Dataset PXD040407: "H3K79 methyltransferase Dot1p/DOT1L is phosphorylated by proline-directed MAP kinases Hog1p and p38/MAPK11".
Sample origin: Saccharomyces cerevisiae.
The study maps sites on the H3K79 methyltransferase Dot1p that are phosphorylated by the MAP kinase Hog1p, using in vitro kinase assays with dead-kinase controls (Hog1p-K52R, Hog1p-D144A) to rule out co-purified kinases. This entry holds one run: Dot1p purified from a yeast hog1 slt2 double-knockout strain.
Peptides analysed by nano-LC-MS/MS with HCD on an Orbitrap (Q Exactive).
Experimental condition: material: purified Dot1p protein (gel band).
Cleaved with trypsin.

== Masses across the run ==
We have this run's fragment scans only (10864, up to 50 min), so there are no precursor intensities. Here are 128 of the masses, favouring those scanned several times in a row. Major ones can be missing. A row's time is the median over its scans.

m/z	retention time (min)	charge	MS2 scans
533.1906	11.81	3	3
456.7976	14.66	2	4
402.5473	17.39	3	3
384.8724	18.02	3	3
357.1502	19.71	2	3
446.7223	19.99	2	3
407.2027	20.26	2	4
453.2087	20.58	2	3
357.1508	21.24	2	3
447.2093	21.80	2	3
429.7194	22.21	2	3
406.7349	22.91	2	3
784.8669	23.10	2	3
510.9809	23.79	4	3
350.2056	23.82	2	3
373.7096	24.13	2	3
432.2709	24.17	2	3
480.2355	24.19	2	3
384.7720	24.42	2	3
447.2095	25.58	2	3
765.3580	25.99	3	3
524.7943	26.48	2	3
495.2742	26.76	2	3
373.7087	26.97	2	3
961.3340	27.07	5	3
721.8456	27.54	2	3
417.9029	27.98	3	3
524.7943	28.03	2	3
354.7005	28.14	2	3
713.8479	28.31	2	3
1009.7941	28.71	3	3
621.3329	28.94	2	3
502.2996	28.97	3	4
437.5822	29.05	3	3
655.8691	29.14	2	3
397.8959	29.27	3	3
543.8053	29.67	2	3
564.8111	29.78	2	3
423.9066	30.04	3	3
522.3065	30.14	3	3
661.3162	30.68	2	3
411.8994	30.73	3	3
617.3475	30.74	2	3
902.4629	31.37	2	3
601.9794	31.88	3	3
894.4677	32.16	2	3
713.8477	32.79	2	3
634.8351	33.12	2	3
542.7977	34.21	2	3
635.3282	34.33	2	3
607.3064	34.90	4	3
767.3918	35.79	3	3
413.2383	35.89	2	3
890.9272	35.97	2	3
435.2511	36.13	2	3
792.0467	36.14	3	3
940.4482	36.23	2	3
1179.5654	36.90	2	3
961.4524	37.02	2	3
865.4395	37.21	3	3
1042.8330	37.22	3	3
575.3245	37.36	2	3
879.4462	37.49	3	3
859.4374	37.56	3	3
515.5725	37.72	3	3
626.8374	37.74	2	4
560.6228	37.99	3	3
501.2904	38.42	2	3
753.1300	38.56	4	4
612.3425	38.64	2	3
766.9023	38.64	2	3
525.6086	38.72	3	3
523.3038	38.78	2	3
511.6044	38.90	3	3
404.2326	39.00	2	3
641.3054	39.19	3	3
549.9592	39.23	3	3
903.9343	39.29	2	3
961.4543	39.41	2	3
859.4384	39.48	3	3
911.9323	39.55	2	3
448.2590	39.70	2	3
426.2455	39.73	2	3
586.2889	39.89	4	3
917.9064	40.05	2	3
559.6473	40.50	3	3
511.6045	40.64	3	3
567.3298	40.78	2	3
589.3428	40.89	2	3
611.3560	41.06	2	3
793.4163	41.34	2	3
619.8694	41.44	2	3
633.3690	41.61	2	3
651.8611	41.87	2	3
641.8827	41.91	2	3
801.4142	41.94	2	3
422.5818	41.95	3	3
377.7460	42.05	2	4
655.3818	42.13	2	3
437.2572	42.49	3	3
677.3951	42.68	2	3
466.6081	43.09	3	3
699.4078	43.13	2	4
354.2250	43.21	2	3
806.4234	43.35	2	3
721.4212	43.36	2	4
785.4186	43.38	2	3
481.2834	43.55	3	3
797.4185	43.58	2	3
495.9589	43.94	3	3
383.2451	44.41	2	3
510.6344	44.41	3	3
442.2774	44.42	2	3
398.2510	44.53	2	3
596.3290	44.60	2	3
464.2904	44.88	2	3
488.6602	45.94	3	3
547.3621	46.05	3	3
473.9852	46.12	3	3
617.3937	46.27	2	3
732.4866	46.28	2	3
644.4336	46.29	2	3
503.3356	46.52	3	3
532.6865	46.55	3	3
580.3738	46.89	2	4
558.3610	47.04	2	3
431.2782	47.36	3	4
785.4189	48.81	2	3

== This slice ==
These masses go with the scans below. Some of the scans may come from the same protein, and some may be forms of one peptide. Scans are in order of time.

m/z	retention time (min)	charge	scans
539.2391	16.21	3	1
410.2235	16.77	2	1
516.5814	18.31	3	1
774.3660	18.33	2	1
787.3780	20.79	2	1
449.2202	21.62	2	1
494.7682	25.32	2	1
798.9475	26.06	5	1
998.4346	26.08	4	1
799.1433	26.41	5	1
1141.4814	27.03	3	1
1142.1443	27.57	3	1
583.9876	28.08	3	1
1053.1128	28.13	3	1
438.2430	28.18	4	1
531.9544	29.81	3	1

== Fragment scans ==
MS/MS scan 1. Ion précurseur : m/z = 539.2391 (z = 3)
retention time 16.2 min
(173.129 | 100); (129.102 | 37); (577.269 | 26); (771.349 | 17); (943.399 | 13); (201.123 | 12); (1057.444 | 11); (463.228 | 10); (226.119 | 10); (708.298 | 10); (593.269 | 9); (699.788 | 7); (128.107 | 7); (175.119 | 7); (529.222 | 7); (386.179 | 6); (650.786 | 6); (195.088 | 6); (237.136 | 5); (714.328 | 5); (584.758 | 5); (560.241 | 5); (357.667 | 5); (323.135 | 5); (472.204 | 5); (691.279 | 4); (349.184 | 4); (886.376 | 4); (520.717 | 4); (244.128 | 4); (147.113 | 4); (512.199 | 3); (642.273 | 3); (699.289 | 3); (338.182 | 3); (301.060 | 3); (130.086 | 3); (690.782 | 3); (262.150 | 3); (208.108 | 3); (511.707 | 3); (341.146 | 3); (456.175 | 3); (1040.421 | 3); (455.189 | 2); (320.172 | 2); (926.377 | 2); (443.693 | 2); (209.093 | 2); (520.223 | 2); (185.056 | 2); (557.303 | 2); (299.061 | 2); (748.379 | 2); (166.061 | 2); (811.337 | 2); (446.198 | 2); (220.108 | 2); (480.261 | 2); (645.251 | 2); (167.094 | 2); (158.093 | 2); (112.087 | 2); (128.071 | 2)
Peak assignments: 175.119 y(1)+ +R | 262.150 y(2)+ +S | 349.184 y(3)+ +S | 463.228 y(4)+ +N | 577.269 y(5)+ +N | 714.328 y(6)+ +H | 357.667 y(6)++ | 771.349 y(7)+ +G | 386.179 y(7)++ | 886.376 y(8)+ +D | 443.693 y(8)++ | 943.399 y(9)+ +G | 472.204 y(9)++ | 1057.444 y(10)+ +N | 529.222 y(10)++ | 593.269 y(11)++ +K | 650.786 y(12)++ +D | 708.298 y(13)++ +D | 201.123 b(2)+ +SI | 520.223 b(10)++ | 158.093 y(1)-NH3+ | 446.198 y(4)-NH3+ | 560.241 y(5)-NH3+ | 926.377 y(9)-NH3+ | 1040.421 y(10)-NH3+ | 584.758 y(11)-NH3++ | 642.273 y(12)-NH3++ | 699.289 y(13)-H2O++ | 699.788 y(13)-NH3++ | 511.707 b(10)-NH3++ | 173.129 a(2)+ | 167.094 internal GH-CO | 195.088 internal GH | 244.128 internal DK | 112.087 imm R-NH3
Putative peptide: SIDDKNGDGHNNSSR
Confidence: almost certain

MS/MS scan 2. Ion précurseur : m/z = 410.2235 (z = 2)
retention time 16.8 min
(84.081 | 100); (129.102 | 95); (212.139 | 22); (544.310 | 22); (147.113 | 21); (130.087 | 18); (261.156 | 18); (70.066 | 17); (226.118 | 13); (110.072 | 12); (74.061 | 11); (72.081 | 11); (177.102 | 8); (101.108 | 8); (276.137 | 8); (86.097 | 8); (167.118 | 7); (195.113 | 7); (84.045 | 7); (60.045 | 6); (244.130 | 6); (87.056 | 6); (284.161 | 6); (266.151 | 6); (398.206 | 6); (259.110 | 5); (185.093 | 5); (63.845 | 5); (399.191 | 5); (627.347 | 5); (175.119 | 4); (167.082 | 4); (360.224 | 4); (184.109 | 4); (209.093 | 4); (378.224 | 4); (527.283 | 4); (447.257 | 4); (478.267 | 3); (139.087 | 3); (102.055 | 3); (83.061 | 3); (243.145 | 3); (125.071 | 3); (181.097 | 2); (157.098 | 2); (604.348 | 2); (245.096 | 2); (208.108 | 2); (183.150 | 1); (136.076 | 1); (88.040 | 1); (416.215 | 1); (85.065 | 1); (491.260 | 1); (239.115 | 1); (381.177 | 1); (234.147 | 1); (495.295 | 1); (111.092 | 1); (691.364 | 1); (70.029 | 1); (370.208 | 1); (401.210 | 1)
Peak assignments: 147.113 y(1)+ +K | 261.156 y(2)+ +N | 360.224 y(3)+ +V | 447.257 y(4)+ +S | 544.310 y(5)+ +P | 276.137 b(2)+ +KM[Oxidation] | 129.102 y(1)-H2O+ | 130.087 y(1)-NH3+ | 243.145 y(2)-H2O+ | 244.130 y(2)-NH3+ | 527.283 y(5)-NH3+ | 627.347 y(6)-CH4SO+ | 212.139 b(2)-CH4SO+ | 259.110 b(2)-NH3+ | 495.295 b(5)-CH4SO+ | 101.108 a(1)+ | 378.224 precursor-CH4SO++ | 266.151 internal PSV-H2O | 284.161 internal PSV | 398.206 internal PSVN | 60.045 imm S | 70.066 imm P | 72.081 imm V | 84.081 imm K-NH3 | 87.056 imm N
Putative peptide: KM[Oxidation]PSVNK
Confidence: almost certain

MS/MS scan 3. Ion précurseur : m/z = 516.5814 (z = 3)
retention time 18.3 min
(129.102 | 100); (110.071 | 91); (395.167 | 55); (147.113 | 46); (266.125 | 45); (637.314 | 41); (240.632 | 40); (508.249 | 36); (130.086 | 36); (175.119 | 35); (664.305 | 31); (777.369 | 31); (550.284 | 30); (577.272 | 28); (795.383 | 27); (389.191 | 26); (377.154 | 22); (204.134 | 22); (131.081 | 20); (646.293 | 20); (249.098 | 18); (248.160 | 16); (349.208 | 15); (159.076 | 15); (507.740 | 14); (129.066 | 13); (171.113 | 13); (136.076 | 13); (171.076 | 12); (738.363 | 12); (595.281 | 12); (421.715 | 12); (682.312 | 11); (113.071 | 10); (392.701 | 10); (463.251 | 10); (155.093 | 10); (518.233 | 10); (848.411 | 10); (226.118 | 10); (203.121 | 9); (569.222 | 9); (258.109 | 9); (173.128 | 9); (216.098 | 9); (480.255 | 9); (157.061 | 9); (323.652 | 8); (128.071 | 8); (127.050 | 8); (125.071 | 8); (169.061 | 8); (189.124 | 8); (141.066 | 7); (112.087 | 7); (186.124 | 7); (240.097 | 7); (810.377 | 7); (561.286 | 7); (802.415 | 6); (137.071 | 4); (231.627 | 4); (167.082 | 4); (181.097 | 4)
Peak assignments: 147.113 y(1)+ +K | 248.160 y(2)+ +T | 349.208 y(3)+ +T | 463.251 y(4)+ +N | 550.284 y(5)+ +S | 637.314 y(6)+ +S | 738.363 y(7)+ +T | 795.383 y(8)+ +G | 266.125 b(2)+ +HQ | 395.167 b(3)+ +E | 508.249 b(4)+ +I | 595.281 b(5)+ +S | 682.312 b(6)+ +S | 810.377 b(8)+ +AG | 129.102 y(1)-H2O+ | 130.086 y(1)-NH3+ | 777.369 y(8)-H2O+ | 389.191 y(8)-H2O++ | 848.411 y(9)-H2O+ | 249.098 b(2)-NH3+ | 377.154 b(3)-H2O+ | 577.272 b(5)-H2O+ | 664.305 b(6)-H2O+ | 480.255 a(4)+ | 129.066 internal AG | 131.081 internal SA-CO | 141.066 internal SA-H2O | 159.076 internal SA | 216.098 internal NT | 240.097 internal QE-H2O | 258.109 internal QE | 110.071 imm H
Putative peptide: HQEISSAGTSSNTTK
Confidence: almost certain

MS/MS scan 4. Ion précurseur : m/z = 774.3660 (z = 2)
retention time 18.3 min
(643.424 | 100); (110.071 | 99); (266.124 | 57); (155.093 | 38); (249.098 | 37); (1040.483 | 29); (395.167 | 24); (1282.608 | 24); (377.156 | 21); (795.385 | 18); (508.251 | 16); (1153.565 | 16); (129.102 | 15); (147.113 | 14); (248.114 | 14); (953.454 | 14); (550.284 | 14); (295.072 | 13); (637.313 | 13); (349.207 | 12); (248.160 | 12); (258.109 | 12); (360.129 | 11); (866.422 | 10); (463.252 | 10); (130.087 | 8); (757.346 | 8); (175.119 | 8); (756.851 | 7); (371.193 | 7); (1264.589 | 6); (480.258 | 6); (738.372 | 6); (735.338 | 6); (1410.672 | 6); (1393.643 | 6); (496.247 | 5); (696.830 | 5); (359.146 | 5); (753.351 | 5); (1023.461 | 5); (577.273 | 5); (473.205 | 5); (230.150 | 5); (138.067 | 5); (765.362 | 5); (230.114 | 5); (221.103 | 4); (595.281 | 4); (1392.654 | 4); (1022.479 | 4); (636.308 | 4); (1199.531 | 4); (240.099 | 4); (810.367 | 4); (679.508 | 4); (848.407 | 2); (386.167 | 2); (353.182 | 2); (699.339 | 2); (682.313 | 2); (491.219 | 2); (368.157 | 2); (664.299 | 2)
Same neutral mass as scan 3, in a different charge state and at about the same time. Recurring here: scan 3's y(1)+, y(2)+, y(3)+, y(4)+, y(5)+, y(6)+, y(7)+ and y(8)+.
Peak assignments: 147.113 y(1)+ +K | 248.160 y(2)+ +T | 349.207 y(3)+ +T | 463.252 y(4)+ +N | 550.284 y(5)+ +S | 637.313 y(6)+ +S | 738.372 y(7)+ +T | 795.385 y(8)+ +G | 866.422 y(9)+ +A | 953.454 y(10)+ +S | 1040.483 y(11)+ +S | 1153.565 y(12)+ +I | 1282.608 y(13)+ +E | 1410.672 y(14)+ +Q | 266.124 b(2)+ +HQ | 395.167 b(3)+ +E | 508.251 b(4)+ +I | 595.281 b(5)+ +S | 682.313 b(6)+ +S | 753.351 b(7)+ +A | 810.367 b(8)+ +G | 1199.531 b(12)+ | 129.102 y(1)-H2O+ | 130.087 y(1)-NH3+ | 230.150 y(2)-H2O+ | 848.407 y(9)-H2O+ | 1022.479 y(11)-H2O+ | 1023.461 y(11)-NH3+ | 1264.589 y(13)-H2O+ | 1392.654 y(14)-H2O+ | 1393.643 y(14)-NH3+ | 696.830 y(14)-H2O++ | 248.114 b(2)-H2O+ | 249.098 b(2)-NH3+ | 377.156 b(3)-H2O+ | 491.219 b(4)-NH3+ | 577.273 b(5)-H2O+ | 664.299 b(6)-H2O+ | 735.338 b(7)-H2O+ | 480.258 a(4)+ | 765.362 precursor-H2O++ | 230.114 internal AGT | 240.099 internal QE-H2O | 258.109 internal QE | 353.182 internal QEI-H2O | 371.193 internal QEI | 110.071 imm H
Putative peptide: HQEISSAGTSSNTTK
Confidence: almost certain

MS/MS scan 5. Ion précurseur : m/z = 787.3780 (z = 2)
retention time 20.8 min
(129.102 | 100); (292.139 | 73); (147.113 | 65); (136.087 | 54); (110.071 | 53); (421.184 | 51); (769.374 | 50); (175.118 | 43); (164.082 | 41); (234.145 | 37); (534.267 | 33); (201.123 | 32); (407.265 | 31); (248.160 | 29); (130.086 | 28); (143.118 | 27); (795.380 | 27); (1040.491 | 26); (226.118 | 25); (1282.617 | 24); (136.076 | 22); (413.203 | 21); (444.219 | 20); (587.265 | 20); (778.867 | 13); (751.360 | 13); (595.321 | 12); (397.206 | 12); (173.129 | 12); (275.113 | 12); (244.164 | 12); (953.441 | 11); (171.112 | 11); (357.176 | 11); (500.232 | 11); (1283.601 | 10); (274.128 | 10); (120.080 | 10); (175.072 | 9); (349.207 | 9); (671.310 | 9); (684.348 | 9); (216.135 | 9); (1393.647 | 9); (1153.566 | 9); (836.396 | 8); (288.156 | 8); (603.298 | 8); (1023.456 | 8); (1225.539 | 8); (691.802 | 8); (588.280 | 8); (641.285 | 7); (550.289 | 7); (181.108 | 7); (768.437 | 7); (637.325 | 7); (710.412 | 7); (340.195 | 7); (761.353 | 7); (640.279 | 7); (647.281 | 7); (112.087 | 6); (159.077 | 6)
Relative to scan 3, this peptide measures about 26.02 Da heavier. Recurring here: that scan's y(1)+, y(2)+, y(3)+, y(5)+, y(6)+ and y(8)+. Shifted by that mass: that scan's b(2)+ to 292.139, b(3)+ to 421.184, b(4)+ to 534.267, b(8)+ to 836.396.
Peak assignments: 147.113 y(1)+ +K | 248.160 y(2)+ +T | 349.207 y(3)+ +T | 550.289 y(5)+ +SN | 637.325 y(6)+ +S | 795.380 y(8)+ +GT | 953.441 y(10)+ +SA | 1040.491 y(11)+ +S | 1153.566 y(12)+ +I | 1282.617 y(13)+ +E | 164.082 b(1)+ +[Delta:H(2)C(2)]-H | 292.139 b(2)+ +Q | 421.184 b(3)+ +E | 534.267 b(4)+ +I | 836.396 b(8)+ | 1225.539 b(12)+ | 129.102 y(1)-H2O+ | 130.086 y(1)-NH3+ | 1023.456 y(11)-NH3+ | 1393.647 y(14)-NH3+ | 274.128 b(2)-H2O+ | 275.113 b(2)-NH3+ | 603.298 b(5)-H2O+ | 761.353 b(7)-H2O+ | 136.087 a(1)+ | 778.867 precursor-NH3++ | 159.077 internal SA | 173.129 internal IS-CO | 175.072 internal SS | 201.123 internal IS | 288.156 internal ISS | 110.071 imm H
Putative peptide: [Delta:H(2)C(2)]-HQEISSAGTSSNTTK
Confidence: highly likely

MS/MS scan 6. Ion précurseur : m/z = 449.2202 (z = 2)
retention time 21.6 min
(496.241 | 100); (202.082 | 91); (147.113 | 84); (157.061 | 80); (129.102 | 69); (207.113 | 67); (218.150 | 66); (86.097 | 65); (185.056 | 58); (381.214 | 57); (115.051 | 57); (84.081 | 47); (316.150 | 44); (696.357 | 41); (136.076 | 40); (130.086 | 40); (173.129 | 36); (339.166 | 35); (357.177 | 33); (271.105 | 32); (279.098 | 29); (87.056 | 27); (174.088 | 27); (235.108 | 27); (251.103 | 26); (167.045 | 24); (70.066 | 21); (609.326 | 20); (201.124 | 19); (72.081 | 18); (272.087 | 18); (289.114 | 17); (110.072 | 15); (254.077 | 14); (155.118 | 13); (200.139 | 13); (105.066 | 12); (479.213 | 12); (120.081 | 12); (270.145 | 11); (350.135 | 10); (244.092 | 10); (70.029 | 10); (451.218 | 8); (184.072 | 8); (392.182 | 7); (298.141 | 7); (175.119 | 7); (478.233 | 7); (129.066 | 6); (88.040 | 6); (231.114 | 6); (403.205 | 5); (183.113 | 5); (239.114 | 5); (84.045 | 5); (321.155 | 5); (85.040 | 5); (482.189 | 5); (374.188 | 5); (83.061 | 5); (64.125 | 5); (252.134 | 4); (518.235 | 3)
Peak assignments: 147.113 y(1)+ +K | 218.150 y(2)+ +A | 381.214 y(3)+ +Y | 496.241 y(4)+ +D | 609.326 y(5)+ +I | 696.357 y(6)+ +S | 202.082 b(2)+ +SN | 289.114 b(3)+ +S | 129.102 y(1)-H2O+ | 130.086 y(1)-NH3+ | 200.139 y(2)-H2O+ | 201.124 y(2)-NH3+ | 478.233 y(4)-H2O+ | 479.213 y(4)-NH3+ | 184.072 b(2)-H2O+ | 185.056 b(2)-NH3+ | 271.105 b(3)-H2O+ | 272.087 b(3)-NH3+ | 174.088 a(2)+ | 207.113 internal YA-CO | 235.108 internal YA | 251.103 internal DY-CO | 279.098 internal DY | 298.141 internal SID-H2O | 316.150 internal SID | 350.135 internal DYA | 392.182 internal IDY | 84.081 imm K-NH3 | 86.097 imm L/I | 87.056 imm N | 88.040 imm D | 136.076 imm Y
Putative peptide: SNSIDYAK
Confidence: almost certain

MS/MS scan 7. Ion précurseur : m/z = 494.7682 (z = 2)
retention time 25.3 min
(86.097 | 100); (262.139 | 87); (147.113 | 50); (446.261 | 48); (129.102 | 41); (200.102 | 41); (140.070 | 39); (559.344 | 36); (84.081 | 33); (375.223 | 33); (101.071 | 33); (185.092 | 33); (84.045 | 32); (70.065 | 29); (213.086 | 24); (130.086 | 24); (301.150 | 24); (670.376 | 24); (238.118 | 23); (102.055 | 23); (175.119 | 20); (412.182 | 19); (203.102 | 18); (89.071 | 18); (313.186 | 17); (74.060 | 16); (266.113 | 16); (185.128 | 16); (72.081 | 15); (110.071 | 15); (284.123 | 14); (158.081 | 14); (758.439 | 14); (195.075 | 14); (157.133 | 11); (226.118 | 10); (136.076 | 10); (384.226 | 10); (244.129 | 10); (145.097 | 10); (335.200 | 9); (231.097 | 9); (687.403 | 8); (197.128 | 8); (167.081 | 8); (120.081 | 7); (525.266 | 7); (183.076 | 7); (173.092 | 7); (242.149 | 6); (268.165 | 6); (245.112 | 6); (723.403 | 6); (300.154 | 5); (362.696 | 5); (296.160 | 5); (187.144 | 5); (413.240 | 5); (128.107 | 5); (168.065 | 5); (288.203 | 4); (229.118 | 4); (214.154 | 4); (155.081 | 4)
Peak assignments: 147.113 y(1)+ +K | 262.139 y(2)+ +D | 375.223 y(3)+ +I | 446.261 y(4)+ +A | 559.344 y(5)+ +L | 687.403 y(6)+ +Q | 758.439 y(7)+ +A | 231.097 b(2)+ +ET | 129.102 y(1)-H2O+ | 130.086 y(1)-NH3+ | 244.129 y(2)-H2O+ | 245.112 y(2)-NH3+ | 670.376 y(6)-NH3+ | 335.200 y(6)-H2O++ | 213.086 b(2)-H2O+ | 284.123 b(3)-H2O+ | 412.182 b(4)-H2O+ | 525.266 b(5)-H2O+ | 102.055 a(1)+ | 203.102 a(2)+ | 145.097 internal TA-CO | 155.081 internal TA-H2O | 157.133 internal LA-CO | 173.092 internal TA | 185.128 internal LA | 200.102 internal AQ | 214.154 internal QL-CO | 229.118 internal ID | 242.149 internal QL | 300.154 internal AID | 301.150 internal TAQ | 313.186 internal AQL | 384.226 internal AQLA | 413.240 internal LAID | 74.060 imm T | 84.045 imm E-H2O | 84.081 imm K-NH3 | 86.097 imm L/I | 101.071 imm Q
Putative peptide: ETAQLAIDK
Confidence: almost certain

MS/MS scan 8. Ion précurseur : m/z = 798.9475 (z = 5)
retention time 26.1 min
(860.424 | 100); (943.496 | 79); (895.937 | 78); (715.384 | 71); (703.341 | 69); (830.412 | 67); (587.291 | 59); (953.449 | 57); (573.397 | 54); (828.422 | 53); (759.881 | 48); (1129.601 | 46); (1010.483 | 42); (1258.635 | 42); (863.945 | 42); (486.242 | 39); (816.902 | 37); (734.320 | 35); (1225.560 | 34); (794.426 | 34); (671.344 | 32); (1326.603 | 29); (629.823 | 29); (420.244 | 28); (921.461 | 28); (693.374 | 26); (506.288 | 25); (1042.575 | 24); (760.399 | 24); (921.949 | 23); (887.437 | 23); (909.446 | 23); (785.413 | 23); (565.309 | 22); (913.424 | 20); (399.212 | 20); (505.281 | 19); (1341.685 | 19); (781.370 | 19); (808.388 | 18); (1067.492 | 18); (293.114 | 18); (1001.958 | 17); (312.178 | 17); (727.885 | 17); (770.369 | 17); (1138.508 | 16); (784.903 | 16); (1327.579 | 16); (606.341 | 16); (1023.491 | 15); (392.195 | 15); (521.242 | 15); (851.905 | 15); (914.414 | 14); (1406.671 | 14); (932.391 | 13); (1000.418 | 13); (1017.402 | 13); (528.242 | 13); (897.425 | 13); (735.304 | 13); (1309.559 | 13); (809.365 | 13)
Peak assignments: 312.178 y(2)+ +HR | 399.212 y(3)+ +S | 486.242 y(4)+ +S | 587.291 y(5)+ +T | 715.384 y(6)+ +K | 830.412 y(7)+ +D | 943.496 y(8)+ +L | 1042.575 y(9)+ +V | 1129.601 y(10)+ +S | 565.309 y(10)++ | 1258.635 y(11)+ +E | 629.823 y(11)++ | 703.341 y(12)++ +M[Oxidation] | 759.881 y(13)++ +L | 816.902 y(14)++ +N | 860.424 y(15)++ +S | 895.937 y(16)++ +A | 953.449 y(17)++ +D | 1010.483 y(18)++ +N | 1067.492 y(19)++ +N | 913.424 b(8)+ | 1341.685 y(12)-CH4SO+ | 671.344 y(12)-CH4SO++ | 727.885 y(13)-CH4SO++ | 784.903 y(14)-CH4SO++ | 808.388 y(14)-NH3++ | 828.422 y(15)-CH4SO++ | 851.905 y(15)-NH3++ | 863.945 y(16)-CH4SO++ | 887.437 y(16)-NH3++ | 1001.958 y(18)-NH3++ | 781.370 b(7)-NH3+
Putative peptide: NVNNNKNDSNDDNNGNNNNDASNLM[Oxidation]ESVLDKTSSHR
Confidence: almost certain

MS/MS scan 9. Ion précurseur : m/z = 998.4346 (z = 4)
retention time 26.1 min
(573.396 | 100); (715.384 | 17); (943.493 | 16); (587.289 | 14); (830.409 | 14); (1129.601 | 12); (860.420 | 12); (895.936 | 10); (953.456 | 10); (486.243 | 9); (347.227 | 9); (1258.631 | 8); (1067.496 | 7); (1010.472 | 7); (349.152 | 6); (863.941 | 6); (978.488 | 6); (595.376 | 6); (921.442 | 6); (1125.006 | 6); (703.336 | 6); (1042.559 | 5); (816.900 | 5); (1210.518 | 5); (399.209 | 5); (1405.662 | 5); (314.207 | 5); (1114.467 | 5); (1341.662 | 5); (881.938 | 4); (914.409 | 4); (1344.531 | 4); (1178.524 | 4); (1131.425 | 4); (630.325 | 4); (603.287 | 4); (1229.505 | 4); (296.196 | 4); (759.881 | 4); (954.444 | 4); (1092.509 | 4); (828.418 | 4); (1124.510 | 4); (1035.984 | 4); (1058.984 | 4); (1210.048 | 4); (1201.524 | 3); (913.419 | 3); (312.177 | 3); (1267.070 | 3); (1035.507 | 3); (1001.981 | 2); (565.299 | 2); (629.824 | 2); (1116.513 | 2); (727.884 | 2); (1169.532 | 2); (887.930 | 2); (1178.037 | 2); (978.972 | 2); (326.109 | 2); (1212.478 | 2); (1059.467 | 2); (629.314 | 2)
Same neutral mass as scan 8, at another charge and at about the same time. Shared peaks include scan 8's y(12)++, y(13)++, y(14)++, y(15)++, y(16)++, y(17)++, y(18)++ and y(19)++.
Peak assignments: 312.177 y(2)+ +HR | 399.209 y(3)+ +S | 486.243 y(4)+ +S | 587.289 y(5)+ +T | 715.384 y(6)+ +K | 830.409 y(7)+ +D | 943.493 y(8)+ +L | 1042.559 y(9)+ +V | 1129.601 y(10)+ +S | 565.299 y(10)++ | 1258.631 y(11)+ +E | 629.824 y(11)++ | 1405.662 y(12)+ +M[Oxidation] | 703.336 y(12)++ | 759.881 y(13)++ +L | 816.900 y(14)++ +N | 860.420 y(15)++ +S | 895.936 y(16)++ +A | 953.456 y(17)++ +D | 1010.472 y(18)++ +N | 1067.496 y(19)++ +N | 1124.510 y(20)++ +N | 1210.048 y(22)++ +GN | 1267.070 y(23)++ +N | 913.419 b(8)+ | 1114.467 b(10)+ +SN | 1229.505 b(11)+ +D | 1344.531 b(12)+ +D | 727.884 y(13)-CH4SO++ | 828.418 y(15)-CH4SO++ | 863.941 y(16)-CH4SO++ | 1058.984 y(19)-NH3++ | 1092.509 y(20)-CH4SO++ | 1201.524 y(22)-NH3++ | 1212.478 b(11)-NH3+ | 1125.006 y(20)++ iso1
Putative peptide: NVNNNKNDSNDDNNGNNNNDASNLM[Oxidation]ESVLDKTSSHR
Confidence: almost certain

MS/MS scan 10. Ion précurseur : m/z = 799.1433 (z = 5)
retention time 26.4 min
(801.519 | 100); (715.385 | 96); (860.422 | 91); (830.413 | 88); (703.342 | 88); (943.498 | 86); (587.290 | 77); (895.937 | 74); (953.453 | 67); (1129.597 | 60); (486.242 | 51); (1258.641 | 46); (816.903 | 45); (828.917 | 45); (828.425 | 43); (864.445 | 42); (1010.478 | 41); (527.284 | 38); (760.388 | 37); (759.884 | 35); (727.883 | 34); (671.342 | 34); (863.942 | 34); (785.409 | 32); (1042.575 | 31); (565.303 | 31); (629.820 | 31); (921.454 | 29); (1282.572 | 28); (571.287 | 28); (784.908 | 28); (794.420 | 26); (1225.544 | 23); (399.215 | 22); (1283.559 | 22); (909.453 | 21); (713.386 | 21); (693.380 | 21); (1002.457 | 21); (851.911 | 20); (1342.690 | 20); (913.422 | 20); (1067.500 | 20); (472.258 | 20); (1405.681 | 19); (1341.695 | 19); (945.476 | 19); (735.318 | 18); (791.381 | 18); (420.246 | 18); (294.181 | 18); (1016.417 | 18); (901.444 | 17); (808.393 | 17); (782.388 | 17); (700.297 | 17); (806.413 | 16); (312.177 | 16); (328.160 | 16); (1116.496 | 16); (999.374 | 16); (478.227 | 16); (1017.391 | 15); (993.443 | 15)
Peak assignments: 312.177 y(2)+ +HR | 399.215 y(3)+ +S | 486.242 y(4)+ +S | 587.290 y(5)+ +T | 715.385 y(6)+ +K | 830.413 y(7)+ +D | 943.498 y(8)+ +L | 472.258 y(8)++ | 1042.575 y(9)+ +V | 1129.597 y(10)+ +S | 565.303 y(10)++ | 1258.641 y(11)+ +E | 629.820 y(11)++ | 1405.681 y(12)+ +M[Oxidation] | 703.342 y(12)++ | 759.884 y(13)++ +L | 816.903 y(14)++ +N | 860.422 y(15)++ +S | 895.937 y(16)++ +A | 953.453 y(17)++ +D | 1010.478 y(18)++ +N | 1067.500 y(19)++ +N | 328.160 b(3)+ +NVN | 913.422 b(8)+ | 671.342 y(12)-CH4SO++ | 727.883 y(13)-CH4SO++ | 784.908 y(14)-CH4SO++ | 808.393 y(14)-NH3++ | 828.425 y(15)-CH4SO++ | 851.911 y(15)-NH3++ | 863.942 y(16)-CH4SO++ | 921.454 y(17)-CH4SO++ | 760.388 y(13)++ iso1 | 785.409 y(14)-CH4SO++ iso1 | 864.445 y(16)-CH4SO++ iso1
Putative peptide: NVNNNKNDSNDDNN[Deamidated]GNNNNDASNLM[Oxidation]ESVLDKTSSHR
Confidence: about even
Close rivals: NVNNNKNDSNDDN[Deamidated]NGNNNNDASNLM[Oxidation]ESVLDKTSSHR - less likely; NVNNNKNDSN[Deamidated]DDNNGNNNNDASNLM[Oxidation]ESVLDKTSSHR - less likely; NVNNNKNDSNDDNNGN[Deamidated]NNNDASNLM[Oxidation]ESVLDKTSSHR - less likely

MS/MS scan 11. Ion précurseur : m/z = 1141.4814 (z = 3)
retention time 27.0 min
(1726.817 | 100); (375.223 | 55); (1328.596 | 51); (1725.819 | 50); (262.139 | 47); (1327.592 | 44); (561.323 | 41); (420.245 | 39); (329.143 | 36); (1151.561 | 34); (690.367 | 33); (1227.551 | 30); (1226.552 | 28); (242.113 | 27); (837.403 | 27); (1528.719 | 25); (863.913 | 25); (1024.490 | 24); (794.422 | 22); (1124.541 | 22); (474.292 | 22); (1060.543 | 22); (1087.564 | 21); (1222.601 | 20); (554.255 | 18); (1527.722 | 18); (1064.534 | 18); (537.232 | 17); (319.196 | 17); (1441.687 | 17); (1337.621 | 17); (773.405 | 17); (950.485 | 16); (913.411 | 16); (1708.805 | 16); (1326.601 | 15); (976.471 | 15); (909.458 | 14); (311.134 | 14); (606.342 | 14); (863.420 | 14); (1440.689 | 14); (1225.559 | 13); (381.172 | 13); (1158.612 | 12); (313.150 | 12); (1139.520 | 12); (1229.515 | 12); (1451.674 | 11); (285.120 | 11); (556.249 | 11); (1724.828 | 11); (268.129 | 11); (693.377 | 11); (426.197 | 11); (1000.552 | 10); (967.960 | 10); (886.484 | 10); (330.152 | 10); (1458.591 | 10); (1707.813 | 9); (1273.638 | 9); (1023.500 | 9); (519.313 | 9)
Compared with scan 8, this peptide measures about 568.28 Da lighter. Recurring here: scan 8's b(8)+. Moved by the same mass: that scan's y(7)+ to 262.139 (y(2)+ here), y(8)+ to 375.223 (y(3)+ here), y(9)+ to 474.292 (y(4)+ here), y(10)+ to 561.323 (y(5)+ here), y(11)+ to 690.367 (y(6)+ here).
Peak assignments: 262.139 y(2)+ +DK | 375.223 y(3)+ +L | 474.292 y(4)+ +V | 561.323 y(5)+ +S | 690.367 y(6)+ +E | 837.403 y(7)+ +M[Oxidation] | 950.485 y(8)+ +L | 1064.534 y(9)+ +N | 1151.561 y(10)+ +S | 1222.601 y(11)+ +A | 1337.621 y(12)+ +D | 1451.674 y(13)+ +N | 556.249 b(5)+ | 913.411 b(8)+ +KND | 1229.515 b(11)+ +SND | 1458.591 b(13)+ +DN | 773.405 y(7)-CH4SO+ | 886.484 y(8)-CH4SO+ | 1087.564 y(10)-CH4SO+ | 311.134 b(3)-NH3+
Putative peptide: NVNNNKNDSNDDNNGNNNNDASNLM[Oxidation]ESVLDK
Confidence: almost certain

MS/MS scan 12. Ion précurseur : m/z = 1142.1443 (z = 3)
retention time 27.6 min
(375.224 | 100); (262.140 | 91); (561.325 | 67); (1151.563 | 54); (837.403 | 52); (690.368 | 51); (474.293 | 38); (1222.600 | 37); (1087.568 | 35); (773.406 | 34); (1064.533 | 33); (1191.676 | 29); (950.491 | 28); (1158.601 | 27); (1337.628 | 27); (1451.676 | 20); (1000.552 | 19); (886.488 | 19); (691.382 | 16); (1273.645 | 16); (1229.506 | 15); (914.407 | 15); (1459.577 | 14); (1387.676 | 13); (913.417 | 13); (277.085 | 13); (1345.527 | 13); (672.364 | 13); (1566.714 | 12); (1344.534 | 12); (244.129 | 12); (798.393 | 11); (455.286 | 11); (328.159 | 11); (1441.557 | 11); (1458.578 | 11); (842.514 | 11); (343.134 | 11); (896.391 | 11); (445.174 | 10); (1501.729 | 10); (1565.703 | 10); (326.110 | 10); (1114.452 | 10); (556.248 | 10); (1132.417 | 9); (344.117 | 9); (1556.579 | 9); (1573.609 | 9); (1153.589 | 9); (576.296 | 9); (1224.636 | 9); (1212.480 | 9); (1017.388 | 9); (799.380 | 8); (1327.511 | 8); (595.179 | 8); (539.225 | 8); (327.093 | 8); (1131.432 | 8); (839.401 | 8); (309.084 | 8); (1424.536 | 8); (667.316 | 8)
Peak assignments: 262.140 y(2)+ +DK | 375.224 y(3)+ +L | 474.293 y(4)+ +V | 561.325 y(5)+ +S | 690.368 y(6)+ +E | 837.403 y(7)+ +M[Oxidation] | 950.491 y(8)+ +L | 1064.533 y(9)+ +N | 1151.563 y(10)+ +S | 576.296 y(10)++ | 1222.600 y(11)+ +A | 1337.628 y(12)+ +D | 1451.676 y(13)+ +N | 1565.703 y(14)+ +N | 1212.480 y(22)++ | 328.159 b(3)+ +NVN | 556.248 b(5)+ +NN | 798.393 b(7)+ +KN | 913.417 b(8)+ +D | 1229.506 b(11)+ +SND | 1344.534 b(12)+ +D | 1458.578 b(13)+ +N | 1573.609 b(14)+ +N[Deamidated] | 244.129 y(2)-H2O+ | 672.364 y(6)-H2O+ | 773.406 y(7)-CH4SO+ | 886.488 y(8)-CH4SO+ | 1087.568 y(10)-CH4SO+ | 1158.601 y(11)-CH4SO+ | 1387.676 y(13)-CH4SO+ | 539.225 b(5)-NH3+ | 667.316 b(6)-NH3+ | 896.391 b(8)-NH3+ | 1327.511 b(12)-NH3+ | 1441.557 b(13)-NH3+ | 1556.579 b(14)-NH3+ | 277.085 internal M[Oxidation]E | 343.134 internal NNN | 1345.527 b(12)+ iso1 | 1459.577 b(13)+ iso1 | 1566.714 y(14)+ iso1
Putative peptide: NVNNNKNDSNDDNN[Deamidated]GNNNNDASNLM[Oxidation]ESVLDK with an M+1 precursor
Confidence: more likely than not
Close rivals: NVNNNKNDSNDDN[Deamidated]NGNNNNDASNLM[Oxidation]ESVLDK with an M+1 precursor - less likely

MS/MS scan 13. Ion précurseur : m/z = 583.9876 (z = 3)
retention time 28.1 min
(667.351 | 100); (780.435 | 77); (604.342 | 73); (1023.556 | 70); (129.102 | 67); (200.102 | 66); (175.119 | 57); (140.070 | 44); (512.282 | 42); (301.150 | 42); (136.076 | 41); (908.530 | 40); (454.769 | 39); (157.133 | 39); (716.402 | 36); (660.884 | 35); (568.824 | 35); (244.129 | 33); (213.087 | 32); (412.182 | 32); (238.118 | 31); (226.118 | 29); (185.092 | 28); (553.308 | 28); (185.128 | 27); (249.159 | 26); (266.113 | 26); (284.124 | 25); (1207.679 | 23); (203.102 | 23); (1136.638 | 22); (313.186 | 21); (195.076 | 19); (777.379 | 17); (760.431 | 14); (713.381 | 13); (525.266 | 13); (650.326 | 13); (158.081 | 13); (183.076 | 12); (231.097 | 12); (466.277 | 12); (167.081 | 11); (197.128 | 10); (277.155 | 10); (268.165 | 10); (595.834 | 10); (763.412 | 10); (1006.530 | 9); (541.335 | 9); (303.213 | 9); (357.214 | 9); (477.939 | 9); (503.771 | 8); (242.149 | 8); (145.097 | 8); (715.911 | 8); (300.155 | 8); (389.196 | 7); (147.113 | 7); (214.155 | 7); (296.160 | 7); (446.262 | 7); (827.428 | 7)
Relative to scan 7, the neutral mass is about 761.42 Da heavier. Recurring here: scan 7's b(2)+. Shifted by that mass: scan 7's y(1)+ to 908.530 (y(7)+ here), y(2)+ to 1023.556 (y(8)+ here), y(3)+ to 1136.638 (y(9)+ here), y(4)+ to 1207.679 (y(10)+ here).
Peak assignments: 175.119 y(1)+ +R | 303.213 y(2)+ +K | 466.277 y(3)+ +Y | 553.308 y(4)+ +S | 277.155 y(4)++ | 667.351 y(5)+ +N | 780.435 y(6)+ +I | 908.530 y(7)+ +K | 454.769 y(7)++ | 1023.556 y(8)+ +D | 512.282 y(8)++ | 1136.638 y(9)+ +I | 568.824 y(9)++ | 1207.679 y(10)+ +A | 604.342 y(10)++ | 660.884 y(11)++ +L | 760.431 y(13)++ +AQ | 231.097 b(2)+ +ET | 650.326 y(5)-NH3+ | 763.412 y(6)-NH3+ | 1006.530 y(8)-NH3+ | 503.771 y(8)-NH3++ | 595.834 y(10)-NH3++ | 715.911 y(12)-H2O++ | 716.402 y(12)-NH3++ | 213.087 b(2)-H2O+ | 284.124 b(3)-H2O+ | 412.182 b(4)-H2O+ | 525.266 b(5)-H2O+ | 203.102 a(2)+ | 157.133 internal LA-CO | 185.128 internal LA | 200.102 internal AQ | 214.155 internal QL-CO | 242.149 internal QL | 244.129 internal DK | 300.155 internal AID | 301.150 internal TAQ | 313.186 internal AQL | 357.214 internal IDK | 136.076 imm Y
Putative peptide: ETAQLAIDKINSYKR
Confidence: almost certain

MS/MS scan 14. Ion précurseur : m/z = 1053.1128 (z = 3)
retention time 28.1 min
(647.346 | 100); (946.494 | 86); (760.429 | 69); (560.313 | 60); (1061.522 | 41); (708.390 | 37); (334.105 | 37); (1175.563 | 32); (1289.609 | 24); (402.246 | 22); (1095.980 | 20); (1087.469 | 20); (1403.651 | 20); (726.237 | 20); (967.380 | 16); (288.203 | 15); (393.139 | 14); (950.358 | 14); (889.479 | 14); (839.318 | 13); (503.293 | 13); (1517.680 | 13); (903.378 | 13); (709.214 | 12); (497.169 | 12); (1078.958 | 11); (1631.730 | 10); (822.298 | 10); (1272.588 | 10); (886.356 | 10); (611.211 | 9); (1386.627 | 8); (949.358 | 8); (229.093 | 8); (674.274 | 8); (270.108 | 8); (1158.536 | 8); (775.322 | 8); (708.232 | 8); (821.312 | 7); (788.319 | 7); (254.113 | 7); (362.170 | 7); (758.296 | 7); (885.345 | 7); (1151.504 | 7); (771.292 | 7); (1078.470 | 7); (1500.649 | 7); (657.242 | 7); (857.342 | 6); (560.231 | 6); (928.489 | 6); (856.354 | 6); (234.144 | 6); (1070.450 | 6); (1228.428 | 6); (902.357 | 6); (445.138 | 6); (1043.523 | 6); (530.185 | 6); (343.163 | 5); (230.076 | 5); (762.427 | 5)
Peak assignments: 288.203 y(2)+ +LR | 402.246 y(3)+ +N | 503.293 y(4)+ +T | 560.313 y(5)+ +G | 647.346 y(6)+ +S | 760.429 y(7)+ +L | 889.479 y(8)+ +E | 946.494 y(9)+ +G | 1061.522 y(10)+ +D | 1175.563 y(11)+ +N | 1289.609 y(12)+ +N | 1403.651 y(13)+ +N | 1517.680 y(14)+ +N | 1631.730 y(15)+ +N | 1095.980 y(21)++ | 334.105 b(3)+ +M[Oxidation]GE | 497.169 b(4)+ +Y | 611.211 b(5)+ +N | 726.237 b(6)+ +D | 839.318 b(7)+ +L | 967.380 b(8)+ +Q | 928.489 y(9)-H2O+ | 1158.536 y(11)-NH3+ | 1272.588 y(12)-NH3+ | 1386.627 y(13)-NH3+ | 1087.469 y(21)-NH3++ | 1151.504 y(22)-NH3++ | 270.108 b(3)-CH4SO+ | 708.232 b(6)-H2O+ | 709.214 b(6)-NH3+ | 775.322 b(7)-CH4SO+ | 821.312 b(7)-H2O+ | 822.298 b(7)-NH3+ | 903.378 b(8)-CH4SO+ | 950.358 b(8)-NH3+ | 229.093 internal NN | 230.076 internal ND | 343.163 internal NDL | 393.139 internal YND | 560.231 internal PSSSSN
Putative peptide: M[Oxidation]GEYNDLQPSSSSNNNNNNDGELSGTNLR
Confidence: almost certain

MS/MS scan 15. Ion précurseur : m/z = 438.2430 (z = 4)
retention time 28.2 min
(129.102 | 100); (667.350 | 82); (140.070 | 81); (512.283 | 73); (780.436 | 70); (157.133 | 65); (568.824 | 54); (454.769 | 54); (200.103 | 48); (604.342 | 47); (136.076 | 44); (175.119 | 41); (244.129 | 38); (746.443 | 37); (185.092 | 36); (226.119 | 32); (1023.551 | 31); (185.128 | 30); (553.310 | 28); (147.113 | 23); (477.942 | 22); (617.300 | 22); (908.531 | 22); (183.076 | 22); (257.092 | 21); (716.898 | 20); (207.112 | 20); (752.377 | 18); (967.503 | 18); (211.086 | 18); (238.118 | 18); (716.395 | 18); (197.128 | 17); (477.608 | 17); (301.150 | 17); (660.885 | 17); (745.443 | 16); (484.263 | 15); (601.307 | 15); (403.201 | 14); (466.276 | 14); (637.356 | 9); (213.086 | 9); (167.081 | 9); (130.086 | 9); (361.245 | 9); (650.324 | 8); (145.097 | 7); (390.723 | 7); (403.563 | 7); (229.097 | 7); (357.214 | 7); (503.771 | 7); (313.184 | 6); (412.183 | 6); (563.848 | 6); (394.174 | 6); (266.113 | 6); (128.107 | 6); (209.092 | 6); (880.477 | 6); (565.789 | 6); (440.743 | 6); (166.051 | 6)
Same neutral mass as scan 13, in a different charge state and at about the same time. Shared peaks include that scan's y(6)+, y(7)+, y(7)++, y(8)+, y(8)++, y(9)++, y(10)++ and y(11)++.
Peak assignments: 175.119 y(1)+ +R | 466.276 y(3)+ +YK | 553.310 y(4)+ +S | 667.350 y(5)+ +N | 780.436 y(6)+ +I | 390.723 y(6)++ | 908.531 y(7)+ +K | 454.769 y(7)++ | 1023.551 y(8)+ +D | 512.283 y(8)++ | 568.824 y(9)++ +I | 604.342 y(10)++ +A | 660.885 y(11)++ +L | 650.324 y(5)-NH3+ | 503.771 y(8)-NH3++ | 716.395 y(12)-NH3++ | 213.086 b(2)-H2O+ | 412.183 b(4)-H2O+ | 200.103 internal AQ | 244.129 internal DK | 301.150 internal TAQ | 357.214 internal IDK | 136.076 imm Y | 716.898 y(12)-NH3++ iso1
Putative peptide: ETAQLAIDKINSYKR
Confidence: almost certain
Looks chimeric with: IAYSKDFETLK, charge 3, m/z 438.90; its peaks: 147.113 y(1)+ | 185.128 b(2)+ | 361.245 y(3)+ | 637.356 y(5)+ | 752.377 y(6)+ | 880.477 y(7)+ | 967.503 y(8)+

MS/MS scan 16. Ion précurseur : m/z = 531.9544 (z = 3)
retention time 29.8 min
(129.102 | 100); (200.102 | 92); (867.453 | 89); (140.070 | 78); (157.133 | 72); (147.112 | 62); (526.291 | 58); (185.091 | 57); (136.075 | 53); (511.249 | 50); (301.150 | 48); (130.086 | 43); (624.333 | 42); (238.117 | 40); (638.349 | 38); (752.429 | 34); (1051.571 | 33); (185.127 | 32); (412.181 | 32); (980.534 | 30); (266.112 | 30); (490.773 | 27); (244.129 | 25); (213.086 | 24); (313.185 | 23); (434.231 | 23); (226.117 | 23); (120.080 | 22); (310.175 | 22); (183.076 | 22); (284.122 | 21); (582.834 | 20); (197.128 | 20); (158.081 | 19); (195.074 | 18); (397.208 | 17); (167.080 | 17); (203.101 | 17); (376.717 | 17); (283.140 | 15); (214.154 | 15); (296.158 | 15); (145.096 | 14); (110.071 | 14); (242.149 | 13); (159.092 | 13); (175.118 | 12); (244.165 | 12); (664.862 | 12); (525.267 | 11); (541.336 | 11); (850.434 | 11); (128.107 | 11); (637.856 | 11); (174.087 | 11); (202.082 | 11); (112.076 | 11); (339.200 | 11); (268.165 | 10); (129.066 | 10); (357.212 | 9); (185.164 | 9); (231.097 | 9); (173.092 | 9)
Relative to scan 13, this peptide measures about 156.10 Da lighter. Shared peaks include scan 13's b(2)+. Shifted by that mass: scan 13's y(2)+ to 147.112 (y(1)+ here), y(3)+ to 310.175 (y(2)+ here), y(4)+ to 397.208 (y(3)+ here), y(5)+ to 511.249 (y(4)+ here), y(6)+ to 624.333 (y(5)+ here).
Peak assignments: 147.112 y(1)+ +K | 310.175 y(2)+ +Y | 397.208 y(3)+ +S | 511.249 y(4)+ +N | 624.333 y(5)+ +I | 752.429 y(6)+ +K | 376.717 y(6)++ | 867.453 y(7)+ +D | 434.231 y(7)++ | 980.534 y(8)+ +I | 490.773 y(8)++ | 1051.571 y(9)+ +A | 526.291 y(9)++ | 582.834 y(10)++ +L | 231.097 b(2)+ +ET | 129.102 y(1)-H2O+ | 130.086 y(1)-NH3+ | 850.434 y(7)-NH3+ | 637.856 y(11)-H2O++ | 638.349 y(11)-NH3++ | 213.086 b(2)-H2O+ | 284.122 b(3)-H2O+ | 412.181 b(4)-H2O+ | 525.267 b(5)-H2O+ | 203.101 a(2)+ | 145.096 internal TA-CO | 157.133 internal LA-CO | 173.092 internal TA | 174.087 internal NS-CO | 185.127 internal LA | 200.102 internal AQ | 202.082 internal NS | 214.154 internal QL-CO | 242.149 internal QL | 244.129 internal DK | 283.140 internal TAQ-H2O | 301.150 internal TAQ | 313.185 internal AQL | 357.212 internal IDK | 136.075 imm Y
Putative peptide: ETAQLAIDKINSYK
Confidence: almost certain

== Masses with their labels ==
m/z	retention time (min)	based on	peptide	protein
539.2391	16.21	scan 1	SIDDKNGDGHNNSSR	ABF1
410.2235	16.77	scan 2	KM[Oxidation]PSVNK	ABF1
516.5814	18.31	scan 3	HQEISSAGTSSNTTK	ABF1
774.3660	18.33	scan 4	HQEISSAGTSSNTTK	ABF1
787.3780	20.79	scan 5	[Delta:H(2)C(2)]-HQEISSAGTSSNTTK	ABF1
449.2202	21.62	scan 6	SNSIDYAK	ABF1
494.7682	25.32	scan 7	ETAQLAIDK	ABF1
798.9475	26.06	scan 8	NVNNNKNDSNDDNNGNNNNDASNLM[Oxidation]ESVLDKTSSHR	ABF1
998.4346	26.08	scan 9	NVNNNKNDSNDDNNGNNNNDASNLM[Oxidation]ESVLDKTSSHR	ABF1
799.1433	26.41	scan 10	NVNNNKNDSNDDNN[Deamidated]GNNNNDASNLM[Oxidation]ESVLDKTSSHR (only a guess)	ABF1, if the peptide is right
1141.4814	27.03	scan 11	NVNNNKNDSNDDNNGNNNNDASNLM[Oxidation]ESVLDK	ABF1
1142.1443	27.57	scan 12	NVNNNKNDSNDDNN[Deamidated]GNNNNDASNLM[Oxidation]ESVLDK with an M+1 precursor (uncertain)	ABF1, if the peptide is right
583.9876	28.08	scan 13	ETAQLAIDKINSYKR	ABF1
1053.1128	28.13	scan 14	M[Oxidation]GEYNDLQPSSSSNNNNNNDGELSGTNLR	ABF1
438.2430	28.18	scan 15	ETAQLAIDKINSYKR	ABF1
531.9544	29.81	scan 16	ETAQLAIDKINSYK	ABF1

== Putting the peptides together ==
- Scans 1, 2, 3, 4, 5, 6, 7, 8, 9, 11, 13, 14, 15 and 16: 10 peptides of ARS-binding factor 1 (ABF1, P14164). These scans cover residues 436-523, 528-534 and 576-605 of its 731 residues. Scans 10 and 12 may belong here too.